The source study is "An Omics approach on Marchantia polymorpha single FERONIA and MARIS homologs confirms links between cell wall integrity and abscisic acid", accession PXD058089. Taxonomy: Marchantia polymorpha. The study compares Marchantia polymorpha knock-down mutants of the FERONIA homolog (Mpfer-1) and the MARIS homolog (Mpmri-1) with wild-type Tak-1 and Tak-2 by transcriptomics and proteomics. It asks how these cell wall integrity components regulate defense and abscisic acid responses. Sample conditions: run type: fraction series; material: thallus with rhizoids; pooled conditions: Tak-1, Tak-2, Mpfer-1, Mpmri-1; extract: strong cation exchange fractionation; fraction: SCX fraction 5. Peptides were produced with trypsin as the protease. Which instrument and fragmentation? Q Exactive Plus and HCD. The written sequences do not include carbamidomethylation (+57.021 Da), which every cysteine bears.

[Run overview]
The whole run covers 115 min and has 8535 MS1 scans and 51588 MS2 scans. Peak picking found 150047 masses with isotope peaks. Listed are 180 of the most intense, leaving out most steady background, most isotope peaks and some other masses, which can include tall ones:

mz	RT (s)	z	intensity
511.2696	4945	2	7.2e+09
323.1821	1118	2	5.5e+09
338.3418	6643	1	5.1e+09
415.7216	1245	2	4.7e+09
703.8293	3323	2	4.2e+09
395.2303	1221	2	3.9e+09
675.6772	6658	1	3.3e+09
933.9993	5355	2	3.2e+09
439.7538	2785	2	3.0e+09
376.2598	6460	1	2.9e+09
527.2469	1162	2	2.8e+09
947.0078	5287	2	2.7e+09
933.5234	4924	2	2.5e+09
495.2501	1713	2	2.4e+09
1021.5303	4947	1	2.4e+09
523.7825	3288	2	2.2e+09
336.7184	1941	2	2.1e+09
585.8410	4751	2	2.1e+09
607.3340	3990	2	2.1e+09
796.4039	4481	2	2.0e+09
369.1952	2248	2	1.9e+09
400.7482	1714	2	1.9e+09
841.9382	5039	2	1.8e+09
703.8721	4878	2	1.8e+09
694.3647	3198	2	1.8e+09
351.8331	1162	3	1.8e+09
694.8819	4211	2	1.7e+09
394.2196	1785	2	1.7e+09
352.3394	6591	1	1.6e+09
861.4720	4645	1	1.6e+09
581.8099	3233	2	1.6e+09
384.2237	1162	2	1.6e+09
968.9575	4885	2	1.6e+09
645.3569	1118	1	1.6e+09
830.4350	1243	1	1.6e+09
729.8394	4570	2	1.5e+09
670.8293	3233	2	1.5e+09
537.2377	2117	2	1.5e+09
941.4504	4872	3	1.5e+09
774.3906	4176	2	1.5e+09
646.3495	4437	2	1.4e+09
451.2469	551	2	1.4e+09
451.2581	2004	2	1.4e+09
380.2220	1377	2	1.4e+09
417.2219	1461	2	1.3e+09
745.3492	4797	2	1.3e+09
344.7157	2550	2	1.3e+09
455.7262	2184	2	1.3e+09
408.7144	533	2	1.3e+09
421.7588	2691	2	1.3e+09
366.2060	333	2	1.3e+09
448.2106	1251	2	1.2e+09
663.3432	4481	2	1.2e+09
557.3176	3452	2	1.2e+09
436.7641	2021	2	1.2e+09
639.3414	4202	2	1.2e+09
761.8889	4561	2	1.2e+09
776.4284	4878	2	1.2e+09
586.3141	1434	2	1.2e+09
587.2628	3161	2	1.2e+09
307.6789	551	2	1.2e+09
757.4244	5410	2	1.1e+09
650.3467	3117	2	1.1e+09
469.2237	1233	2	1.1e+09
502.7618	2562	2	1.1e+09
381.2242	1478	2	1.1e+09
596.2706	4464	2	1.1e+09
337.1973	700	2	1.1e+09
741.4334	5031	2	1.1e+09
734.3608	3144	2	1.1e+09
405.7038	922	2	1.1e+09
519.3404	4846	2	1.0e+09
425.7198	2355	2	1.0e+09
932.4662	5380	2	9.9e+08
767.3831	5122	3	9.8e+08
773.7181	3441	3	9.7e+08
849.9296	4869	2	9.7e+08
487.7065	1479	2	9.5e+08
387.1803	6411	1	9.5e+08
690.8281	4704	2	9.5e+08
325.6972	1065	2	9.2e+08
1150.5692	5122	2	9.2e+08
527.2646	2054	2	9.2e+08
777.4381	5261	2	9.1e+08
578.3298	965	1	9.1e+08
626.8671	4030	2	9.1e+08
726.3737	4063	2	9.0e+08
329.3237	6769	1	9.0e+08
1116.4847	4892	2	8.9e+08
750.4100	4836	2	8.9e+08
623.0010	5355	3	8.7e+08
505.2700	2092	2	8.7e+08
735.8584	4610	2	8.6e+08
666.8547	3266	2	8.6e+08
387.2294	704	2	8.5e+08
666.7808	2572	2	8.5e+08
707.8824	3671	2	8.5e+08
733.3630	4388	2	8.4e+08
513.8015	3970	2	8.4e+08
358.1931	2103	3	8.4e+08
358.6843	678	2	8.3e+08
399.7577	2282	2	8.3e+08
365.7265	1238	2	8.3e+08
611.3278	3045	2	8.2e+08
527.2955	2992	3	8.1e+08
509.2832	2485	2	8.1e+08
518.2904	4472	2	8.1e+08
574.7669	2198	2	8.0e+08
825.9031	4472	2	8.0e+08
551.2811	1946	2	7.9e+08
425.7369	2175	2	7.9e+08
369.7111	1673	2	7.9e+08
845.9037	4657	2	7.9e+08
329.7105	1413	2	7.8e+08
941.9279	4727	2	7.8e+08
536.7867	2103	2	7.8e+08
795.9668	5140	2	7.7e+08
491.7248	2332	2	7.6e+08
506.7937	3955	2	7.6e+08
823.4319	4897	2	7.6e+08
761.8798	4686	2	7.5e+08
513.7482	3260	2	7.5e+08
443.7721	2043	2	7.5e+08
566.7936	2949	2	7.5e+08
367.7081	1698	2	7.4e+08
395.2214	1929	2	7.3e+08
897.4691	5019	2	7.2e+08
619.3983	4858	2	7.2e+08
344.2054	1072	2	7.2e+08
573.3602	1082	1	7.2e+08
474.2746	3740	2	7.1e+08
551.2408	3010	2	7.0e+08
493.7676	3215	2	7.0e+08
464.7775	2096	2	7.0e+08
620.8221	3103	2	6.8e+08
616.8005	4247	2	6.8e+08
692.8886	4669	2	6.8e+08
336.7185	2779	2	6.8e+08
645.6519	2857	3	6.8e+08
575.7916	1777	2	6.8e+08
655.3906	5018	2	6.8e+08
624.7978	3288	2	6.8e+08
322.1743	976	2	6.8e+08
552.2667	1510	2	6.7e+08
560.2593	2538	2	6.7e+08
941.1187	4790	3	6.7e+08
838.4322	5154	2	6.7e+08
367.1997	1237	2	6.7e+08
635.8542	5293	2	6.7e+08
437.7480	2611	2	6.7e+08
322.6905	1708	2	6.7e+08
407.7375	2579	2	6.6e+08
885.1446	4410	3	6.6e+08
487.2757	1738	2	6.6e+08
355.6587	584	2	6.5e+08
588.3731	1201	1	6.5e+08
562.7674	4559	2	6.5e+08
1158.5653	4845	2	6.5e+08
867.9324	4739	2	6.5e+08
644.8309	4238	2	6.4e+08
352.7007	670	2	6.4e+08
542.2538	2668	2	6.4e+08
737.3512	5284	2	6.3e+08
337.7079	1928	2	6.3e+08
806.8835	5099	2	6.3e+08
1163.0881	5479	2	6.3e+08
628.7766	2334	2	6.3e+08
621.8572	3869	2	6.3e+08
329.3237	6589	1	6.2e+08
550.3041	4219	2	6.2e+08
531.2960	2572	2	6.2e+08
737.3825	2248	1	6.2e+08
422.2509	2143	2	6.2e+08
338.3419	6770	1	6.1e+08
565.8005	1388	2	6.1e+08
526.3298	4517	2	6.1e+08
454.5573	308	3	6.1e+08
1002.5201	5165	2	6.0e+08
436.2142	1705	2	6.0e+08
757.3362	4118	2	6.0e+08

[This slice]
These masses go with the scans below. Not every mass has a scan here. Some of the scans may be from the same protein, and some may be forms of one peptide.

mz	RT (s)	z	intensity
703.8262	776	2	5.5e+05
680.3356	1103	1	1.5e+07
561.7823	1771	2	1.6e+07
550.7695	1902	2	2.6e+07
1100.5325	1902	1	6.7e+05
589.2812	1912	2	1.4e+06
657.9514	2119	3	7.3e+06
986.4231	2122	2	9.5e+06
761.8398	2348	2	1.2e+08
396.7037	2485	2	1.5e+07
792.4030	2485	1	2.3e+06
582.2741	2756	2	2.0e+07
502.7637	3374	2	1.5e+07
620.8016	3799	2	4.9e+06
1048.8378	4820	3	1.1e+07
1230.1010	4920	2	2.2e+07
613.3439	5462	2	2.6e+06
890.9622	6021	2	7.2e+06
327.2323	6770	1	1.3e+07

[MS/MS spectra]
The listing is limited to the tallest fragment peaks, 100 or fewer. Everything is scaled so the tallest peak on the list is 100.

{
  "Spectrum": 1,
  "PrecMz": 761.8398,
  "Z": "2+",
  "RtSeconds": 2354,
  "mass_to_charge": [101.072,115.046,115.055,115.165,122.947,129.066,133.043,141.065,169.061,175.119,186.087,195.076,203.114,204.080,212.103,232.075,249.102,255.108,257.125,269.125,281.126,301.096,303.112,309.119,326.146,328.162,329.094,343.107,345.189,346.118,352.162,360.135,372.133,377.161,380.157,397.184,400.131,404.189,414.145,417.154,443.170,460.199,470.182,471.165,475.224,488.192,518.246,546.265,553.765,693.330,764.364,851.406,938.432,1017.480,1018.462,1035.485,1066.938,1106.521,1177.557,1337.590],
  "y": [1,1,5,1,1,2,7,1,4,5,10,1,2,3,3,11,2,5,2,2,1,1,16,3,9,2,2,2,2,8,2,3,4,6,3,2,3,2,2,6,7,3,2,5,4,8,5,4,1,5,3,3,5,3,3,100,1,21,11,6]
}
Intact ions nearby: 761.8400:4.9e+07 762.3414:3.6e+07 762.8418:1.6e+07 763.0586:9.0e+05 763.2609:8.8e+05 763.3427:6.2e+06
Best candidate: GQCAAPSSAFAANDR
ID confidence: 99%
Also possible: none in contention
From: Uncharacterized protein (AXG93_1200s1770, A0A176WLQ5)
Peak annotations:
immonium Q: 101.07
immonium C(cam): 133.04
b(2)-NH3: 169.06
y(1): 175.12
b(2): 186.09
int CA-CO: 204.08
int CA: 232.08
int AAN: 257.13
int CAA: 303.11
b(3)-NH3: 329.09
b(3): 346.12
int QCA: 360.14
b(4)-NH3: 400.13
y(3): 404.19
b(4): 417.15
a(5): 460.20
b(5)-H2O: 470.18
b(5)-NH3: 471.17
y(4): 475.22
b(5): 488.19
y(10)++: 518.25
y(5): 546.27
y(11)++: 553.77
y(6): 693.33
y(7): 764.36
y(8): 851.41
y(9): 938.43
y(10)-H2O: 1017.48
y(10)-NH3: 1018.46
y(10): 1035.49
y(11): 1106.52
y(12): 1177.56
y(13): 1337.59

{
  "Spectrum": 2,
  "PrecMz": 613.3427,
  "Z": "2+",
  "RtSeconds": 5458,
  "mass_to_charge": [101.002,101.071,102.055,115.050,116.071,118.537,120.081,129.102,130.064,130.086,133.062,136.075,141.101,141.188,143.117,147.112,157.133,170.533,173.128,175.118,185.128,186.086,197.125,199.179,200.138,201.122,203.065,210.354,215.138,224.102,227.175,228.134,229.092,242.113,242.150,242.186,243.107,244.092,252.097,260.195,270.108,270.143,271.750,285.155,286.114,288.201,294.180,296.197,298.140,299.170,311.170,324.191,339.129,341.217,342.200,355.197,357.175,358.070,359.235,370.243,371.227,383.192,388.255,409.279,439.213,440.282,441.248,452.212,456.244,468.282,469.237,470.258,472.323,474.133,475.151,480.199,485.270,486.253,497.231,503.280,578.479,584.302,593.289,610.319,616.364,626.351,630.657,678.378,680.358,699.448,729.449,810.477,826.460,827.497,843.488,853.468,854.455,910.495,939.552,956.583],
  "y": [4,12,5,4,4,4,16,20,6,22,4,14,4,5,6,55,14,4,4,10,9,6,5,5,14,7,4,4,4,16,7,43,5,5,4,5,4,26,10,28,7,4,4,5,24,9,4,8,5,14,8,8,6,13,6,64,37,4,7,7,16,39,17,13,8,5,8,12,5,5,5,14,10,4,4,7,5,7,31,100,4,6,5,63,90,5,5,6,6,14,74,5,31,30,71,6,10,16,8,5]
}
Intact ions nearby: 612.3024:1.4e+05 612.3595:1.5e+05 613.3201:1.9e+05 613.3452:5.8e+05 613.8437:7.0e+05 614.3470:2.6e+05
Best candidate: (pyro)-QSALNLIDQIK
ID confidence: 99%
Also possible: none in contention
From: Peroxidase (AXG93_1847s1520, A0A176VGG8)
Peak annotations:
immonium Q: 101.07
y(1)-H2O: 129.10
y(1)-NH3: 130.09
y(1): 147.11
int AL-CO: 157.13
int AL: 185.13
int LI-CO: 199.18
int LN-CO: 200.14
int LI: 227.18
int LN: 228.13
a(3): 242.11
int QI: 242.15
y(2)-H2O: 242.19
int DQ: 244.09
b(3)-H2O: 252.10
y(2): 260.20
b(3): 270.11
int ALN: 299.17
int LNL: 341.22
int LID: 342.20
a(4): 355.20
int IDQ: 357.18
y(3)-H2O: 370.24
y(3)-NH3: 371.23
b(4): 383.19
y(3): 388.26
int NLID: 456.24
a(5): 469.24
int LIDQ: 470.26
y(4)-H2O: 485.27
y(4)-NH3: 486.25
b(5): 497.23
y(4): 503.28
b(6)-NH3: 593.29
b(6): 610.32
y(5): 616.36
y(6): 729.45
y(7)-NH3: 826.46
y(7): 843.49
y(8)-NH3: 939.55
y(8): 956.58

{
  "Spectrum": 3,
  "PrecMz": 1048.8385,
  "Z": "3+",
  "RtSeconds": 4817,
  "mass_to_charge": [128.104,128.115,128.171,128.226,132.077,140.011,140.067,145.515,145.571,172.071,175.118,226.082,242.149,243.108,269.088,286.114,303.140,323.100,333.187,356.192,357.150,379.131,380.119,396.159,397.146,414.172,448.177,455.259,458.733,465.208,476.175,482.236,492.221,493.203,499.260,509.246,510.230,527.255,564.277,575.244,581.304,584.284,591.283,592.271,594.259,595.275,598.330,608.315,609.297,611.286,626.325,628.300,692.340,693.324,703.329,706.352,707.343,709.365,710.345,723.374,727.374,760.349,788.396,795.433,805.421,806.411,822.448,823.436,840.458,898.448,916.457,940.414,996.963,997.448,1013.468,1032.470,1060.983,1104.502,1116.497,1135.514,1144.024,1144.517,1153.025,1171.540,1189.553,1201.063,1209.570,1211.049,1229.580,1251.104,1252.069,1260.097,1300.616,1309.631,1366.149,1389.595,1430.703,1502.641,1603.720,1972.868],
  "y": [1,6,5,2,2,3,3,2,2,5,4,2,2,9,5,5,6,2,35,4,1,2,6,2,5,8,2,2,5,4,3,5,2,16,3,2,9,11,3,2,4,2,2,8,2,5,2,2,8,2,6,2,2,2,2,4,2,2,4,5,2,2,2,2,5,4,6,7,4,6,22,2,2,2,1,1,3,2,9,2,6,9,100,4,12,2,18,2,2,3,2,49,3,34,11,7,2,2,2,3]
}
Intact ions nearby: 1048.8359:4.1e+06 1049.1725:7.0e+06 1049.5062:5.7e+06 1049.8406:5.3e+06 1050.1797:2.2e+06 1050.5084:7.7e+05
Best candidate: GNNQLVTLPSGALSCINTDGTN(deam)GRGPTDGTR
ID confidence: 98%
Also possible: none in contention
From: Uncharacterized protein (AXG93_1200s1770, A0A176WLQ5)
Peak annotations:
b(2): 172.07
y(1): 175.12
int QL: 242.15
int NQ: 243.11
b(3)-NH3: 269.09
b(3): 286.11
y(3): 333.19
int NQL: 356.19
int NNQ: 357.15
b(4)-H2O: 396.16
b(4)-NH3: 397.15
b(4): 414.17
int NQLV: 455.26
y(9)++: 458.73
a(5): 499.26
b(5)-H2O: 509.25
b(5)-NH3: 510.23
b(5): 527.26
y(12)++: 595.28
a(6): 598.33
b(6)-H2O: 608.32
b(6)-NH3: 609.30
b(6): 626.33
y(6)-H2O: 628.30
y(7): 703.33
b(7)-H2O: 709.37
b(7)-NH3: 710.35
b(7): 727.37
y(15)++: 760.35
b(8)-H2O: 822.45
b(8)-NH3: 823.44
b(8): 840.46
y(9)-H2O: 898.45
y(9): 916.46
y(18)++: 940.41
y(19)++: 996.96
y(10)-H2O: 1013.47
y(20)++: 1032.47
y(21)++: 1060.98
y(22)++: 1104.50
y(23)-H2O++: 1144.02
y(23)-NH3++: 1144.52
y(23)++: 1153.03
y(12)-H2O: 1171.54
y(12): 1189.55
y(24)-NH3++: 1201.06
y(24)++: 1209.57
y(25)++: 1260.10
y(26)-H2O++: 1300.62
y(26)++: 1309.63
y(15)-NH3: 1502.64

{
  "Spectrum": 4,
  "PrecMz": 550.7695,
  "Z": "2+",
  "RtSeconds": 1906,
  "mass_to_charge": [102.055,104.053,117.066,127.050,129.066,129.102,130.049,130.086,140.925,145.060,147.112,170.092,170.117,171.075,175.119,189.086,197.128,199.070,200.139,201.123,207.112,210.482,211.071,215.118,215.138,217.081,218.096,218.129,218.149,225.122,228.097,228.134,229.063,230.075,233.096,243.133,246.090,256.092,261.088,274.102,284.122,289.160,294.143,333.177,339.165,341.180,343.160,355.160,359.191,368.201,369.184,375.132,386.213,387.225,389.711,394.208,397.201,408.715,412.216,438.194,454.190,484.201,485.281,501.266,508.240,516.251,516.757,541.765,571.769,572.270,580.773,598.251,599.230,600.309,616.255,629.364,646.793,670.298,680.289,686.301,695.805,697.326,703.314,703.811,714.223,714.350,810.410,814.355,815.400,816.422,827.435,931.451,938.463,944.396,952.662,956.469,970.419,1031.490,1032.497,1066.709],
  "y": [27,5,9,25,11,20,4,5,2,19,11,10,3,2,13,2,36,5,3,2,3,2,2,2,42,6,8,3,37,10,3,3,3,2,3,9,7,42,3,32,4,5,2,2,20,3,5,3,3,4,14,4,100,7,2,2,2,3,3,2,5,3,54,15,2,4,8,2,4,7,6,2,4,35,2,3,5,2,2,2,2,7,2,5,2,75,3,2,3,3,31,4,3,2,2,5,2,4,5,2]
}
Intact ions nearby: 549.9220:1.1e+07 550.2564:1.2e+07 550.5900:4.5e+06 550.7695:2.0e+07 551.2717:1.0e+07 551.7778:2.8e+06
Best candidate: GSELNDVPNR
ID confidence: 99%
Also possible: none in contention
From: Peroxidase (AXG93_1847s1520, A0A176VGG8)
Peak annotations:
immonium E: 102.06
a(2): 117.07
b(2)-H2O: 127.05
b(2): 145.06
y(1): 175.12
int SE-CO: 189.09
int VP: 197.13
int SE-H2O: 199.07
int LN-CO: 200.14
int SE: 217.08
int LN: 228.13
int ND: 230.08
b(3)-H2O: 256.09
b(3): 274.10
y(2): 289.16
int LND: 343.16
y(3)-H2O: 368.20
y(3): 386.21
b(5)-NH3: 484.20
y(4): 485.28
precursor-H2O++: 541.77
b(6)-H2O: 598.25
b(6)-NH3: 599.23
y(5): 600.31
b(6): 616.26
y(6): 714.35
y(7)-NH3: 810.41
y(7): 827.44
y(8)-H2O: 938.46
y(8): 956.47
Another precursor seems to contribute: EINMETDGEKPADAK (3+, m/z 549.92): y(1) 147.11, y(2) 218.15, b(2) 243.13, y(3) 333.18, y(5) 501.27, y(6) 629.36, y(10) 1031.49

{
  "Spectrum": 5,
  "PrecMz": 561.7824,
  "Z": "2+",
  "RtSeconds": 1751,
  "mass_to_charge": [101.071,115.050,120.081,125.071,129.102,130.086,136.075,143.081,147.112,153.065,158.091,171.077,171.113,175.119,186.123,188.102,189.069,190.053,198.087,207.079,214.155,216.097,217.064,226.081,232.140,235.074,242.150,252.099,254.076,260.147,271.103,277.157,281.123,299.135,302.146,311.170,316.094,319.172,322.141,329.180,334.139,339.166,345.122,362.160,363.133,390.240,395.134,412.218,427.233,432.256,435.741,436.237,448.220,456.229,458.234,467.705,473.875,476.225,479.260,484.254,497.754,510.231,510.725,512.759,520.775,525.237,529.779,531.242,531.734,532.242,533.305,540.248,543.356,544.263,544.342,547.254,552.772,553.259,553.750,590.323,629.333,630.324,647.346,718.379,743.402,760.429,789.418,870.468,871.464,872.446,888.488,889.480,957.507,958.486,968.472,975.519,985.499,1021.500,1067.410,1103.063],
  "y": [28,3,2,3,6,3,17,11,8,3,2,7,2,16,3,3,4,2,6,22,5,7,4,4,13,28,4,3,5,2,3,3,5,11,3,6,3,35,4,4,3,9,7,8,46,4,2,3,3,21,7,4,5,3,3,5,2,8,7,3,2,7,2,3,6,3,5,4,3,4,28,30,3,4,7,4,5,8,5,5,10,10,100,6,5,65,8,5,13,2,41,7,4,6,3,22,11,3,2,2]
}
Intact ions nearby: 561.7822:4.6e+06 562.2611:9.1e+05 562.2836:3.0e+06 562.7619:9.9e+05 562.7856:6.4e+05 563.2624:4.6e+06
Best candidate: M(ox)SQINTLSGR
ID confidence: 99%
Also possible: none in contention
From: Peroxidase (AXG93_1847s1520, A0A176VGG8)
Peak annotations:
immonium Q: 101.07
y(1)-NH3: 158.09
b(2)-CH4SO: 171.08
y(1): 175.12
int SQ-CO: 188.10
int SQ-H2O: 198.09
a(2): 207.08
int QI-CO: 214.16
int SQ: 216.10
b(2)-H2O: 217.06
y(2): 232.14
b(2): 235.07
int QI: 242.15
b(3)-CH4SO: 299.14
y(3)-NH3: 302.15
int SQI-H2O: 311.17
y(3): 319.17
int SQI: 329.18
b(3)-H2O: 345.12
b(3): 363.13
b(4)-CH4SO: 412.22
y(4): 432.26
y(8)-H2O++: 435.74
y(8)-NH3++: 436.24
y(9)-H2O++: 479.26
precursor-CH4SO++: 529.78
y(5): 533.31
precursor-H2O++: 552.77
y(6)-H2O: 629.33
y(6)-NH3: 630.32
y(6): 647.35
y(7)-NH3: 743.40
y(7): 760.43
y(8)-NH3: 871.46
y(8): 888.49
y(9)-H2O: 957.51
y(9)-NH3: 958.49
y(9): 975.52

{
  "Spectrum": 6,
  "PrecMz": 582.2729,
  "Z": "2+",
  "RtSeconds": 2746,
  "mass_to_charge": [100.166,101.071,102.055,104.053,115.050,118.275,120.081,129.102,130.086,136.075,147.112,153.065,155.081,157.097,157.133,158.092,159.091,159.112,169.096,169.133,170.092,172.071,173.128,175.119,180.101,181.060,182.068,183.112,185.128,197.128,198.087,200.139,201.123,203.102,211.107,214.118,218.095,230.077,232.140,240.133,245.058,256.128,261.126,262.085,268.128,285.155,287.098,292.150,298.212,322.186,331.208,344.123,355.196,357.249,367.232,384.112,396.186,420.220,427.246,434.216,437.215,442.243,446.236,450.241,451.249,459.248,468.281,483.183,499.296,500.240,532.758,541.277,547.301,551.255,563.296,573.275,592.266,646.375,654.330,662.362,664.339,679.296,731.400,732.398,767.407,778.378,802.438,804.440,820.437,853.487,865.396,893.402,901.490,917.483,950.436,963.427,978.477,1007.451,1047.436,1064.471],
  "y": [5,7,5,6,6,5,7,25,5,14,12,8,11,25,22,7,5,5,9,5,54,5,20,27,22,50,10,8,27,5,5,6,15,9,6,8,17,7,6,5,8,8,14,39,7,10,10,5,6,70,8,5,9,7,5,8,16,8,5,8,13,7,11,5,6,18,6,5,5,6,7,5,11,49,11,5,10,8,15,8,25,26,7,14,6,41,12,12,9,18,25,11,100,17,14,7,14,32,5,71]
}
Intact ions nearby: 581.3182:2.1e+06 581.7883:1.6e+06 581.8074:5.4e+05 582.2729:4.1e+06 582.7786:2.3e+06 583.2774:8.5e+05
Best candidate: VGGGDNLNDFR
ID confidence: 90%
Also possible: none in contention
From: Uncharacterized protein (AXG93_1200s1770, A0A176WLQ5)
Peak annotations:
immonium F: 120.08
a(2): 129.10
b(2): 157.10
y(1)-NH3: 158.09
int GGG: 172.07
y(1): 175.12
b(3): 214.12
int GGD: 230.08
int GDN: 287.10
y(2): 322.19
y(3): 437.22
b(6)-NH3: 483.18
y(4): 551.26
y(5): 664.34
y(6): 778.38
y(7): 893.40
y(8): 950.44
y(9): 1007.45
y(10)-NH3: 1047.44
y(10): 1064.47
Another precursor seems to contribute: NMPGTVIAM(ox)GR (2+, m/z 581.79): y(2) 232.14, y(5) 563.30, y(6) 662.36, y(8) 820.44, y(9) 917.48

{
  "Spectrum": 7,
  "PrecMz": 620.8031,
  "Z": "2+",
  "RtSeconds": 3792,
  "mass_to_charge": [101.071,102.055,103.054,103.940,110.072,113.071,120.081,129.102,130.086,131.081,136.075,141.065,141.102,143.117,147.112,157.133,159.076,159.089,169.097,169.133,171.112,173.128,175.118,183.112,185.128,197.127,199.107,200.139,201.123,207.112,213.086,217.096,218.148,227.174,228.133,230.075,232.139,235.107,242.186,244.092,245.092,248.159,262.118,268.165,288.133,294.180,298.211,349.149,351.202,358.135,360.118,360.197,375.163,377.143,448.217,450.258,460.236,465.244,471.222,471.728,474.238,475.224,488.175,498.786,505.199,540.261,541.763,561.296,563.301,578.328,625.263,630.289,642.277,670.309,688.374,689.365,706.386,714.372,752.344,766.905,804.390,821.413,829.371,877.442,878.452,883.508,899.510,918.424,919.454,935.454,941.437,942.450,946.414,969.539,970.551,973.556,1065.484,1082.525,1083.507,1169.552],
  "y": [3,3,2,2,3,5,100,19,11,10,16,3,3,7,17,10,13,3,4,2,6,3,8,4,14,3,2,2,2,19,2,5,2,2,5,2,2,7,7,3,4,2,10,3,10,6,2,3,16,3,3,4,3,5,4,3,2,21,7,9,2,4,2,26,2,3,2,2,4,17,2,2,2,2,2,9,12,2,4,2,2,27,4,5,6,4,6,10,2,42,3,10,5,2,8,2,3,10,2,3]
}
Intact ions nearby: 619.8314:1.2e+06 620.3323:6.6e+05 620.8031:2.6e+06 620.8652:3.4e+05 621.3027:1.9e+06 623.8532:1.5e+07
Best candidate: ASFNDQLNGFK
ID confidence: 99%
Also possible: none in contention
From: Peroxidase (AXG93_1847s1520, A0A176VGG8)
Peak annotations:
immonium Q: 101.07
immonium F: 120.08
y(1)-H2O: 129.10
y(1)-NH3: 130.09
a(2): 131.08
b(2)-H2O: 141.07
y(1): 147.11
b(2): 159.08
int LN-CO: 200.14
int SF-CO: 207.11
int SF-H2O: 217.10
int LN: 228.13
int ND: 230.08
int SF: 235.11
int DQ: 244.09
int FN: 262.12
b(3)-H2O: 288.13
y(2): 294.18
int SFN: 349.15
y(3): 351.20
int NDQ: 358.14
int FND: 377.14
y(4)-NH3: 448.22
y(4): 465.24
int FNDQ: 505.20
y(9)++: 541.76
y(5)-NH3: 561.30
y(5): 578.33
y(6)-NH3: 689.37
y(6): 706.39
y(7)-NH3: 804.39
y(7): 821.41
y(8)-NH3: 918.42
y(8): 935.45
y(9): 1082.53
y(10): 1169.55

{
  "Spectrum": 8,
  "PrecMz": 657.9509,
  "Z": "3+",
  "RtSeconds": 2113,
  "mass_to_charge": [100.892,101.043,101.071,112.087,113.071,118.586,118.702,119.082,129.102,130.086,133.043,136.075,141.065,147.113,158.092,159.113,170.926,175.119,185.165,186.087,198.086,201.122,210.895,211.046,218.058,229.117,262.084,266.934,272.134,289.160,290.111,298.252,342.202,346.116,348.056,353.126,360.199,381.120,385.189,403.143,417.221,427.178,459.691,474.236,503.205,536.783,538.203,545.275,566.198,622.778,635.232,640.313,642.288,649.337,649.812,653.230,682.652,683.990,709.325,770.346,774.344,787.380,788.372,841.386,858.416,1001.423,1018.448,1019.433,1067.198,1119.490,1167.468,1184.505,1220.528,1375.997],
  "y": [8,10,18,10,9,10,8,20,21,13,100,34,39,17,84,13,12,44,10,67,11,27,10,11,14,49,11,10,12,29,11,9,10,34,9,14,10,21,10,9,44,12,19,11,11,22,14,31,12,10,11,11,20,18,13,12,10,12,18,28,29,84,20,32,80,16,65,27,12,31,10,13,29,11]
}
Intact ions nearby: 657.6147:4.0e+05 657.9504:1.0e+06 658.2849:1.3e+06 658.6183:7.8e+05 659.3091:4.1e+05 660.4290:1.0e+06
Best candidate: NACGYSVTTCAQNQQNR
ID confidence: 99%
Also possible: none in contention
From: Uncharacterized protein (AXG93_1200s1770, A0A176WLQ5)
Peak annotations:
immonium Q: 101.07
immonium R-NH3: 112.09
immonium C(cam): 133.04
immonium Y: 136.08
a(2): 158.09
y(1): 175.12
b(2): 186.09
int VT: 201.12
int CG: 218.06
int TC: 262.08
y(2)-NH3: 272.13
y(2): 289.16
b(3): 346.12
int CGY: 381.12
b(4): 403.14
y(3): 417.22
a(5): 538.20
y(4): 545.28
b(5): 566.20
b(6)-H2O: 635.23
y(5)-NH3: 642.29
b(6): 653.23
y(6)-NH3: 770.35
y(6): 787.38
y(7)-NH3: 841.39
y(7): 858.42
y(8)-NH3: 1001.42
y(8): 1018.45
y(9): 1119.49
b(11)-H2O: 1167.47
y(10): 1220.53

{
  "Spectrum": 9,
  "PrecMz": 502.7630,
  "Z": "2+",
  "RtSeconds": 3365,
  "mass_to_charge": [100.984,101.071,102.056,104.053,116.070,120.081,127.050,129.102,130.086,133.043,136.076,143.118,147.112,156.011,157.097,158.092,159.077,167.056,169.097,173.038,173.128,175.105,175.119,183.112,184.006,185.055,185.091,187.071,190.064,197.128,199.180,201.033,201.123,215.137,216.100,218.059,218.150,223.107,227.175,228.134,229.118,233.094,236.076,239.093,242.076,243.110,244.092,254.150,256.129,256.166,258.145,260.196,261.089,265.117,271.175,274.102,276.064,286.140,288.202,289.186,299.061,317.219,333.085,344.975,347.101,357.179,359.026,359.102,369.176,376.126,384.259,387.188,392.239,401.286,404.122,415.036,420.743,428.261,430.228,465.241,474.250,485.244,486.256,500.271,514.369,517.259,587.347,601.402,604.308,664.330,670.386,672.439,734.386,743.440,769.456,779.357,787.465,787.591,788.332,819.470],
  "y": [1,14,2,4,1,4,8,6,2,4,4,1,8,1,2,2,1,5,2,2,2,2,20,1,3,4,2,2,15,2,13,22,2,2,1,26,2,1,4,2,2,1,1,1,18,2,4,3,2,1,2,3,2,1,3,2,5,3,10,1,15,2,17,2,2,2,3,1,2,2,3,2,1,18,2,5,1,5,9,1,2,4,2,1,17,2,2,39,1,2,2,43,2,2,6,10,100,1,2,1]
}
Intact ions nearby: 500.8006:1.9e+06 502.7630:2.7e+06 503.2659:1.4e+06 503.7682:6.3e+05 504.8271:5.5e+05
Best candidate: GCDASILLR
ID confidence: 99%
Also possible: none in contention
From: Peroxidase (AXG93_1847s1520, A0A176VGG8)
Peak annotations:
immonium C(cam): 133.04
y(1)-NH3: 158.09
int AS: 159.08
int SI-CO: 173.13
y(1): 175.12
int SI-H2O: 183.11
int DA: 187.07
a(2): 190.06
int SI: 201.12
b(2): 218.06
y(2)-NH3: 271.18
int DAS: 274.10
int CD: 276.06
y(2): 288.20
b(3): 333.09
int CDA: 347.10
a(4): 376.13
y(3)-NH3: 384.26
int DASI: 387.19
y(3): 401.29
b(4): 404.12
y(8)++: 474.25
y(4): 514.37
y(5): 601.40
y(6): 672.44
y(7)-H2O: 769.46
y(7): 787.47
Another precursor seems to contribute: LIDFSPGEK (2+, m/z 503.27): y(1) 147.11, b(2) 227.18, y(4) 430.23, y(5) 517.26, y(6) 664.33, y(7) 779.36

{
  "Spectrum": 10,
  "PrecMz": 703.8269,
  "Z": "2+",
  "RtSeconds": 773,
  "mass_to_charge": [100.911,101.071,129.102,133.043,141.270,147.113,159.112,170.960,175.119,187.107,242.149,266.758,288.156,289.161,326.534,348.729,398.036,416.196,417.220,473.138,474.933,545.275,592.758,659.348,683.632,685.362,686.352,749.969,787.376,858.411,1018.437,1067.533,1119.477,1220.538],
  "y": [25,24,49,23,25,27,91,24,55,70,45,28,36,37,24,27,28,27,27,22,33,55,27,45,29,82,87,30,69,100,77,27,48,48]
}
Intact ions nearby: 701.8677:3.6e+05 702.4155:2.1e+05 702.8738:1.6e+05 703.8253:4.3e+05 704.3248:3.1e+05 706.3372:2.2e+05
Relative to scan 8, this peptide measures about 565.19 Da lighter. The peaks in common include that scan's y(2), y(3), y(4), y(6), y(7), y(8), y(9) and y(10).
Best candidate: SVTTCAQNQQNR
ID confidence: 99%
Also possible: none in contention
From: Uncharacterized protein (AXG93_1200s1770, A0A176WLQ5)
Peak annotations:
immonium Q: 101.07
immonium C(cam): 133.04
a(2): 159.11
y(1): 175.12
b(2): 187.11
b(3): 288.16
y(2): 289.16
y(3): 417.22
y(4): 545.28
y(6): 787.38
y(7): 858.41
y(8): 1018.44
y(9): 1119.48
y(10): 1220.54

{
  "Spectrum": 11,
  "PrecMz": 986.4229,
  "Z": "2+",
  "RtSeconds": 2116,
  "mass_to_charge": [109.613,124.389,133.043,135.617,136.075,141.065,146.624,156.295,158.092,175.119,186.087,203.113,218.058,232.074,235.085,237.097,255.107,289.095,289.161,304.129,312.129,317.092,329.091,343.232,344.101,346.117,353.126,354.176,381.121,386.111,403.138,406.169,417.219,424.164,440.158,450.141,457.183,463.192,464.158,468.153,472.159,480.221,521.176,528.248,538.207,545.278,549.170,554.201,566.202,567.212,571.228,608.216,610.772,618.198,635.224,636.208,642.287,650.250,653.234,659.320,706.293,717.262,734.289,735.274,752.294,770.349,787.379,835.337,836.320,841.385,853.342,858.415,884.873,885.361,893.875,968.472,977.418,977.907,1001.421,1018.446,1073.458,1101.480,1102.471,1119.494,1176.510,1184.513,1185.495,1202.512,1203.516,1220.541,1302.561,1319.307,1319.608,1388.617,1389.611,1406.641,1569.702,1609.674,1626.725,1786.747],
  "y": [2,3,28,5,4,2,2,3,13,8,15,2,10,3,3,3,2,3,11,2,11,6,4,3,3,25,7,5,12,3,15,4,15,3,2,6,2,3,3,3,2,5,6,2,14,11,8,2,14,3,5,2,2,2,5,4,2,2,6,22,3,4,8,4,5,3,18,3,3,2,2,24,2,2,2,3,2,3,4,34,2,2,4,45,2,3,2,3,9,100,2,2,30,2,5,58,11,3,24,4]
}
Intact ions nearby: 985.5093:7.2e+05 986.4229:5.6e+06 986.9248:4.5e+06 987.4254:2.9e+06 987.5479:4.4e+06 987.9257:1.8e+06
The same neutral mass as scan 8, at another charge and at about the same time. The peaks in common include that scan's y(2), y(3), y(4), y(6), y(7), y(8), y(9) and y(10).
Best candidate: NACGYSVTTCAQNQQNR
ID confidence: 99%
Also possible: none in contention
From: Uncharacterized protein (AXG93_1200s1770, A0A176WLQ5)
Peak annotations:
immonium C(cam): 133.04
immonium Y: 136.08
a(2): 158.09
y(1): 175.12
b(2): 186.09
int CG: 218.06
int AC: 232.07
int ACG: 289.10
y(2): 289.16
b(3)-NH3: 329.09
b(3): 346.12
int CGY: 381.12
b(4)-NH3: 386.11
b(4): 403.14
y(3): 417.22
int CGYS: 468.15
y(4)-NH3: 528.25
a(5): 538.21
y(4): 545.28
b(5)-NH3: 549.17
b(5): 566.20
y(10)++: 610.77
b(6)-H2O: 635.22
b(6)-NH3: 636.21
b(6): 653.23
y(5): 659.32
b(7)-H2O: 734.29
b(7)-NH3: 735.27
b(7): 752.29
y(6)-NH3: 770.35
y(6): 787.38
b(8)-H2O: 835.34
b(8)-NH3: 836.32
y(7)-NH3: 841.39
b(8): 853.34
y(7): 858.42
y(15)-H2O++: 884.87
y(15)-NH3++: 885.36
y(15)++: 893.88
precursor-H2O++: 977.42
precursor-NH3++: 977.91
y(8)-NH3: 1001.42
y(8): 1018.45
y(9)-H2O: 1101.48
y(9)-NH3: 1102.47
y(9): 1119.49
y(10)-NH3: 1203.52
y(10): 1220.54
y(11): 1319.61
y(12)-NH3: 1389.61
y(12): 1406.64
y(13): 1569.70
y(14): 1626.73
y(15): 1786.75

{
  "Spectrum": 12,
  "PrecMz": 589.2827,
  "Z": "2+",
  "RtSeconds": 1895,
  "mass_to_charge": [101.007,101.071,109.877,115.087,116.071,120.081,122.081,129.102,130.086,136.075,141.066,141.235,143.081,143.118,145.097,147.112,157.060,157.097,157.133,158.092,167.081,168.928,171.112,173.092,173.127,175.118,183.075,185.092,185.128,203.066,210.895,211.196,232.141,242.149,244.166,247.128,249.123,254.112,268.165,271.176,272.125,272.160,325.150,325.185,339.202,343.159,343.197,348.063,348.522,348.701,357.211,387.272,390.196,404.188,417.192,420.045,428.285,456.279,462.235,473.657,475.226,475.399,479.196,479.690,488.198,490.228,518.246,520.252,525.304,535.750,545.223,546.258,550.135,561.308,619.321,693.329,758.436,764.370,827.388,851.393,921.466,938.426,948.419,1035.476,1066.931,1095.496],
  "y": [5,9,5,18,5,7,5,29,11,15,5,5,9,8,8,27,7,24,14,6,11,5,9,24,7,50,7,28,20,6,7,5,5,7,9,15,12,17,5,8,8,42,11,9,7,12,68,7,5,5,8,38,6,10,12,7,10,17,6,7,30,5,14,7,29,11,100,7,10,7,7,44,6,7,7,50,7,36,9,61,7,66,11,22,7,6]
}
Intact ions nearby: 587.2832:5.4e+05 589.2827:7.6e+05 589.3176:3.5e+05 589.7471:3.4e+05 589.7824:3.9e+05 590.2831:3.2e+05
Against scan 1, this peptide measures about 345.11 Da lighter. Shared peaks include that scan's y(4), y(5), y(6), y(7), y(8), y(9), y(10) and y(10)++. Shifted by that mass: scan 1's b(5) to 143.08 (b(2) here).
Best candidate: AAPSSAFAANDR
ID confidence: 99%
Also possible: none in contention
From: Uncharacterized protein (AXG93_1200s1770, A0A176WLQ5)
Peak annotations:
a(2): 115.09
immonium F: 120.08
b(2): 143.08
y(1)-NH3: 158.09
y(1): 175.12
int PSS-H2O: 254.11
int PSS: 272.13
int APSS: 343.16
y(3): 404.19
y(8)-H2O++: 417.19
y(4): 475.23
int PSSAF: 490.23
y(10)++: 518.25
y(5): 546.26
y(6): 693.33
y(7): 764.37
y(8): 851.39
y(9): 938.43
y(10): 1035.48

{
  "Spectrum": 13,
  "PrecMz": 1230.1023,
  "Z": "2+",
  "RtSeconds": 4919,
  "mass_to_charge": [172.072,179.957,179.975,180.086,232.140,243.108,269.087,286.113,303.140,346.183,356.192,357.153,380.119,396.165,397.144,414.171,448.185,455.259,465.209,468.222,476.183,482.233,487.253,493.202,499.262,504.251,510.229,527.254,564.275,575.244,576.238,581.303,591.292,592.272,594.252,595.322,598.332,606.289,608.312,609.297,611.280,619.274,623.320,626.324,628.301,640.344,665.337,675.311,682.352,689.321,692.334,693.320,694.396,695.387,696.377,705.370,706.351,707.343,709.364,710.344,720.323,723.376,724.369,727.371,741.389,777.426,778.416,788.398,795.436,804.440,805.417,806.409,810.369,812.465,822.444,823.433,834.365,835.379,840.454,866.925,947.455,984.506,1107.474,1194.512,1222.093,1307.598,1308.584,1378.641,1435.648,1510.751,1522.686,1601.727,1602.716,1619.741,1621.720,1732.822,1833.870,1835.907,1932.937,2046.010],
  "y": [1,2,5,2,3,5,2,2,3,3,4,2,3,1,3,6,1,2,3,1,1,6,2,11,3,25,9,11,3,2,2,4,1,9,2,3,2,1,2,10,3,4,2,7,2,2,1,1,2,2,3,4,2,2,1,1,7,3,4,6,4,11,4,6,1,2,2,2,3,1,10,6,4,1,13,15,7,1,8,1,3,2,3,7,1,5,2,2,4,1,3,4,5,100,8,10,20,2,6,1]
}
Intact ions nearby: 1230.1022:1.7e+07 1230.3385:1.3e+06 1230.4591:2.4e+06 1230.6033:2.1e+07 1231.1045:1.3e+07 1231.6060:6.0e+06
Compared with scan 3, this peptide measures about 685.30 Da lighter. Recurring here: scan 3's b(2), b(3), b(4), b(5), b(6), b(7) and b(8). Shifted by that mass, divided by the ion's charge: that scan's y(12) to 504.25 (y(5) here), y(23)++ to 810.37 (y(16)++ here).
Best candidate: GNNQLVTLPSGALSCINTDGTNGR
ID confidence: 99%
Also possible: none in contention
From: Uncharacterized protein (AXG93_1200s1770, A0A176WLQ5)
Peak annotations:
b(2): 172.07
y(2): 232.14
int NQ: 243.11
b(3)-NH3: 269.09
b(3): 286.11
y(3): 346.18
int NQL: 356.19
int NNQ: 357.15
b(4)-H2O: 396.17
b(4)-NH3: 397.14
b(4): 414.17
int NQLV: 455.26
a(5): 499.26
y(5): 504.25
b(5)-NH3: 510.23
b(5): 527.25
a(6): 598.33
b(6)-H2O: 608.31
b(6)-NH3: 609.30
y(6): 619.27
b(6): 626.32
b(7)-H2O: 709.36
b(7)-NH3: 710.34
y(7): 720.32
b(7): 727.37
y(16)++: 810.37
a(8): 812.47
b(8)-H2O: 822.44
b(8)-NH3: 823.43
y(8): 834.37
b(8): 840.45
y(9): 947.46
y(10): 1107.47
y(11): 1194.51
y(12): 1307.60
y(13): 1378.64
y(14): 1435.65
y(15): 1522.69
y(16)-H2O: 1601.73
y(16)-NH3: 1602.72
y(16): 1619.74
y(17): 1732.82
y(18): 1833.87
y(19): 1932.94
y(20): 2046.01

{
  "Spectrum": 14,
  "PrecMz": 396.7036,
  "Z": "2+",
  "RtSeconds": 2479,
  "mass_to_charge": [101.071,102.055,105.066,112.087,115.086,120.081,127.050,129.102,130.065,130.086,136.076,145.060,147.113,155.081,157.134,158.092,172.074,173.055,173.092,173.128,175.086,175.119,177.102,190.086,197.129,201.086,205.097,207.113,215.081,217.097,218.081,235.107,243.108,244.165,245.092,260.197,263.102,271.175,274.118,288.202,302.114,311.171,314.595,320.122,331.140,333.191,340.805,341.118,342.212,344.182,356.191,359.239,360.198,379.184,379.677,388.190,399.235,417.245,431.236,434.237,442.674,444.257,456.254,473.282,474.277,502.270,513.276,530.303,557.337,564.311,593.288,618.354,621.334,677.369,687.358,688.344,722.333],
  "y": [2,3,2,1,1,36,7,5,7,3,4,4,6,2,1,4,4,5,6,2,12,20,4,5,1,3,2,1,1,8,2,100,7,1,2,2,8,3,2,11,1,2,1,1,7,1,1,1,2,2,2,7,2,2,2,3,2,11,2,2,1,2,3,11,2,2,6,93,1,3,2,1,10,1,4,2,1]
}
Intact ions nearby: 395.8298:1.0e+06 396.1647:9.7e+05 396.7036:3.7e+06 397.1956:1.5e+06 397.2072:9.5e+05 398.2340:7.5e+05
Best candidate: DFGNALR
ID confidence: 99%
Also possible: none in contention
From: Peroxidase (AXG93_1847s1520, A0A176VGG8)
Peak annotations:
immonium R-NH3: 112.09
immonium F: 120.08
y(1)-NH3: 158.09
y(1): 175.12
int FG-CO: 177.10
int FG: 205.10
a(2): 235.11
int GNA: 243.11
b(2)-H2O: 245.09
b(2): 263.10
y(2)-NH3: 271.18
y(2): 288.20
b(3)-H2O: 302.11
b(3): 320.12
y(3)-NH3: 342.21
int GNAL: 356.19
y(3): 359.24
precursor-NH3++: 388.19
y(4)-NH3: 456.25
y(4): 473.28
y(5)-NH3: 513.28
y(5): 530.30
y(6): 677.37

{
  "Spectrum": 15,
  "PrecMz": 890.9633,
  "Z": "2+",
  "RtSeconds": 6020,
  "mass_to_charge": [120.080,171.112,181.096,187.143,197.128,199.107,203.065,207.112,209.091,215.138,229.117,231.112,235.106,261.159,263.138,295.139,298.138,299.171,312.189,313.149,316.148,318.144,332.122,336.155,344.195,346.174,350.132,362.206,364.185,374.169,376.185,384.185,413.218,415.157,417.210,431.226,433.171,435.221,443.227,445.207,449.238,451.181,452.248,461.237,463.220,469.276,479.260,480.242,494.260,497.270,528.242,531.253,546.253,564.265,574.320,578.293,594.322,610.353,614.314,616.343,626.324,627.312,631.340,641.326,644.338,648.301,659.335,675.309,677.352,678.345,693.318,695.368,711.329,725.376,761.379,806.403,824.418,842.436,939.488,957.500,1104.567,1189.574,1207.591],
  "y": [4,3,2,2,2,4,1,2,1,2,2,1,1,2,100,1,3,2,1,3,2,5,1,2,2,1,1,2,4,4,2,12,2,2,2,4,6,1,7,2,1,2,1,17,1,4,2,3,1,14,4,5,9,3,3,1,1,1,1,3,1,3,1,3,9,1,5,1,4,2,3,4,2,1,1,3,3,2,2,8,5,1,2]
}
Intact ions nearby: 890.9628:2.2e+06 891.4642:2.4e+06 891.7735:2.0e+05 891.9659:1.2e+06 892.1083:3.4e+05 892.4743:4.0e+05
Best candidate: LDSFTIFPTNALPTPF
ID confidence: 99%
Also possible: none in contention
From: Peroxidase (AXG93_1847s1520, A0A176VGG8)
Peak annotations:
immonium F: 120.08
int PT-CO: 171.11
int PT-H2O: 181.10
int TI-CO: 187.14
int TI-H2O: 197.13
int PT: 199.11
int DS: 203.07
int SF-CO: 207.11
int TI: 215.14
b(2): 229.12
int SF: 235.11
int IF: 261.16
y(2): 263.14
int PTN-H2O: 295.14
b(3)-H2O: 298.14
int NAL: 299.17
int LPT: 312.19
int PTN: 313.15
b(3): 316.15
int SFT-H2O: 318.14
int DSF-H2O: 332.12
int SFT: 336.16
int FTI-H2O: 344.20
y(3)-H2O: 346.17
int DSF: 350.13
int FTI: 362.21
y(3): 364.19
int PTNA: 384.19
a(4): 435.22
y(4)-H2O: 443.23
b(4)-H2O: 445.21
int SFTI: 449.24
int DSFT: 451.18
y(4): 461.24
b(4): 463.22
int PTNAL: 497.27
b(5)-H2O: 546.25
b(5): 564.27
y(5): 574.32
int PTNALP: 594.32
b(6)-H2O: 659.34
b(6): 677.35
b(7)-H2O: 806.40
b(7): 824.42
y(8)-H2O: 842.44
y(9)-H2O: 939.49
y(9): 957.50
y(10): 1104.57
b(11)-H2O: 1189.57
b(11): 1207.59

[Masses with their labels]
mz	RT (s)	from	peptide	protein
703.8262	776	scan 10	SVTTCAQNQQNR	Uncharacterized protein (A0A176WLQ5)
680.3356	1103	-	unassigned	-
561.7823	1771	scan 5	M(ox)SQINTLSGR	Peroxidase (A0A176VGG8)
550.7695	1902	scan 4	GSELNDVPNR	Peroxidase (A0A176VGG8)
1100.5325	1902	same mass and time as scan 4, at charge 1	GSELNDVPNR	Peroxidase (A0A176VGG8)
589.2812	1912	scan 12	AAPSSAFAANDR	Uncharacterized protein (A0A176WLQ5)
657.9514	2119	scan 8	NACGYSVTTCAQNQQNR	Uncharacterized protein (A0A176WLQ5)
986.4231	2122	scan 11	NACGYSVTTCAQNQQNR	Uncharacterized protein (A0A176WLQ5)
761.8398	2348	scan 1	GQCAAPSSAFAANDR	Uncharacterized protein (A0A176WLQ5)
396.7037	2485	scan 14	DFGNALR	Peroxidase (A0A176VGG8)
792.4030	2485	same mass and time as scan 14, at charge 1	DFGNALR	Peroxidase (A0A176VGG8)
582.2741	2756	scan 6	VGGGDNLNDFR	Uncharacterized protein (A0A176WLQ5)
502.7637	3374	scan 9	GCDASILLR	Peroxidase (A0A176VGG8)
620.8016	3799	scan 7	ASFNDQLNGFK	Peroxidase (A0A176VGG8)
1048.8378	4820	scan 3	GNNQLVTLPSGALSCINTDGTN(deam)GRGPTDGTR	Uncharacterized protein (A0A176WLQ5)
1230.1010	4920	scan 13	GNNQLVTLPSGALSCINTDGTNGR	Uncharacterized protein (A0A176WLQ5)
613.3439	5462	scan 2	(pyro)-QSALNLIDQIK	Peroxidase (A0A176VGG8)
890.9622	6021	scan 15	LDSFTIFPTNALPTPF	Peroxidase (A0A176VGG8)
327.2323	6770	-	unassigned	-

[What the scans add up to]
- Scans 1, 3, 6, 8, 10, 11, 12 and 13: 7 peptides of Uncharacterized protein (AXG93_1200s1770, A0A176WLQ5). These scans cover residues 31-47, 80-94, 133-143 and 160-190 of its 399 residues.
- Scans 2, 4, 5, 7, 9, 14 and 15: 7 peptides of Peroxidase (AXG93_1847s1520, A0A176VGG8). These scans cover residues 103-111, 115-124, 128-138, 178-204, 246-252 and 324-333 of its 361 residues.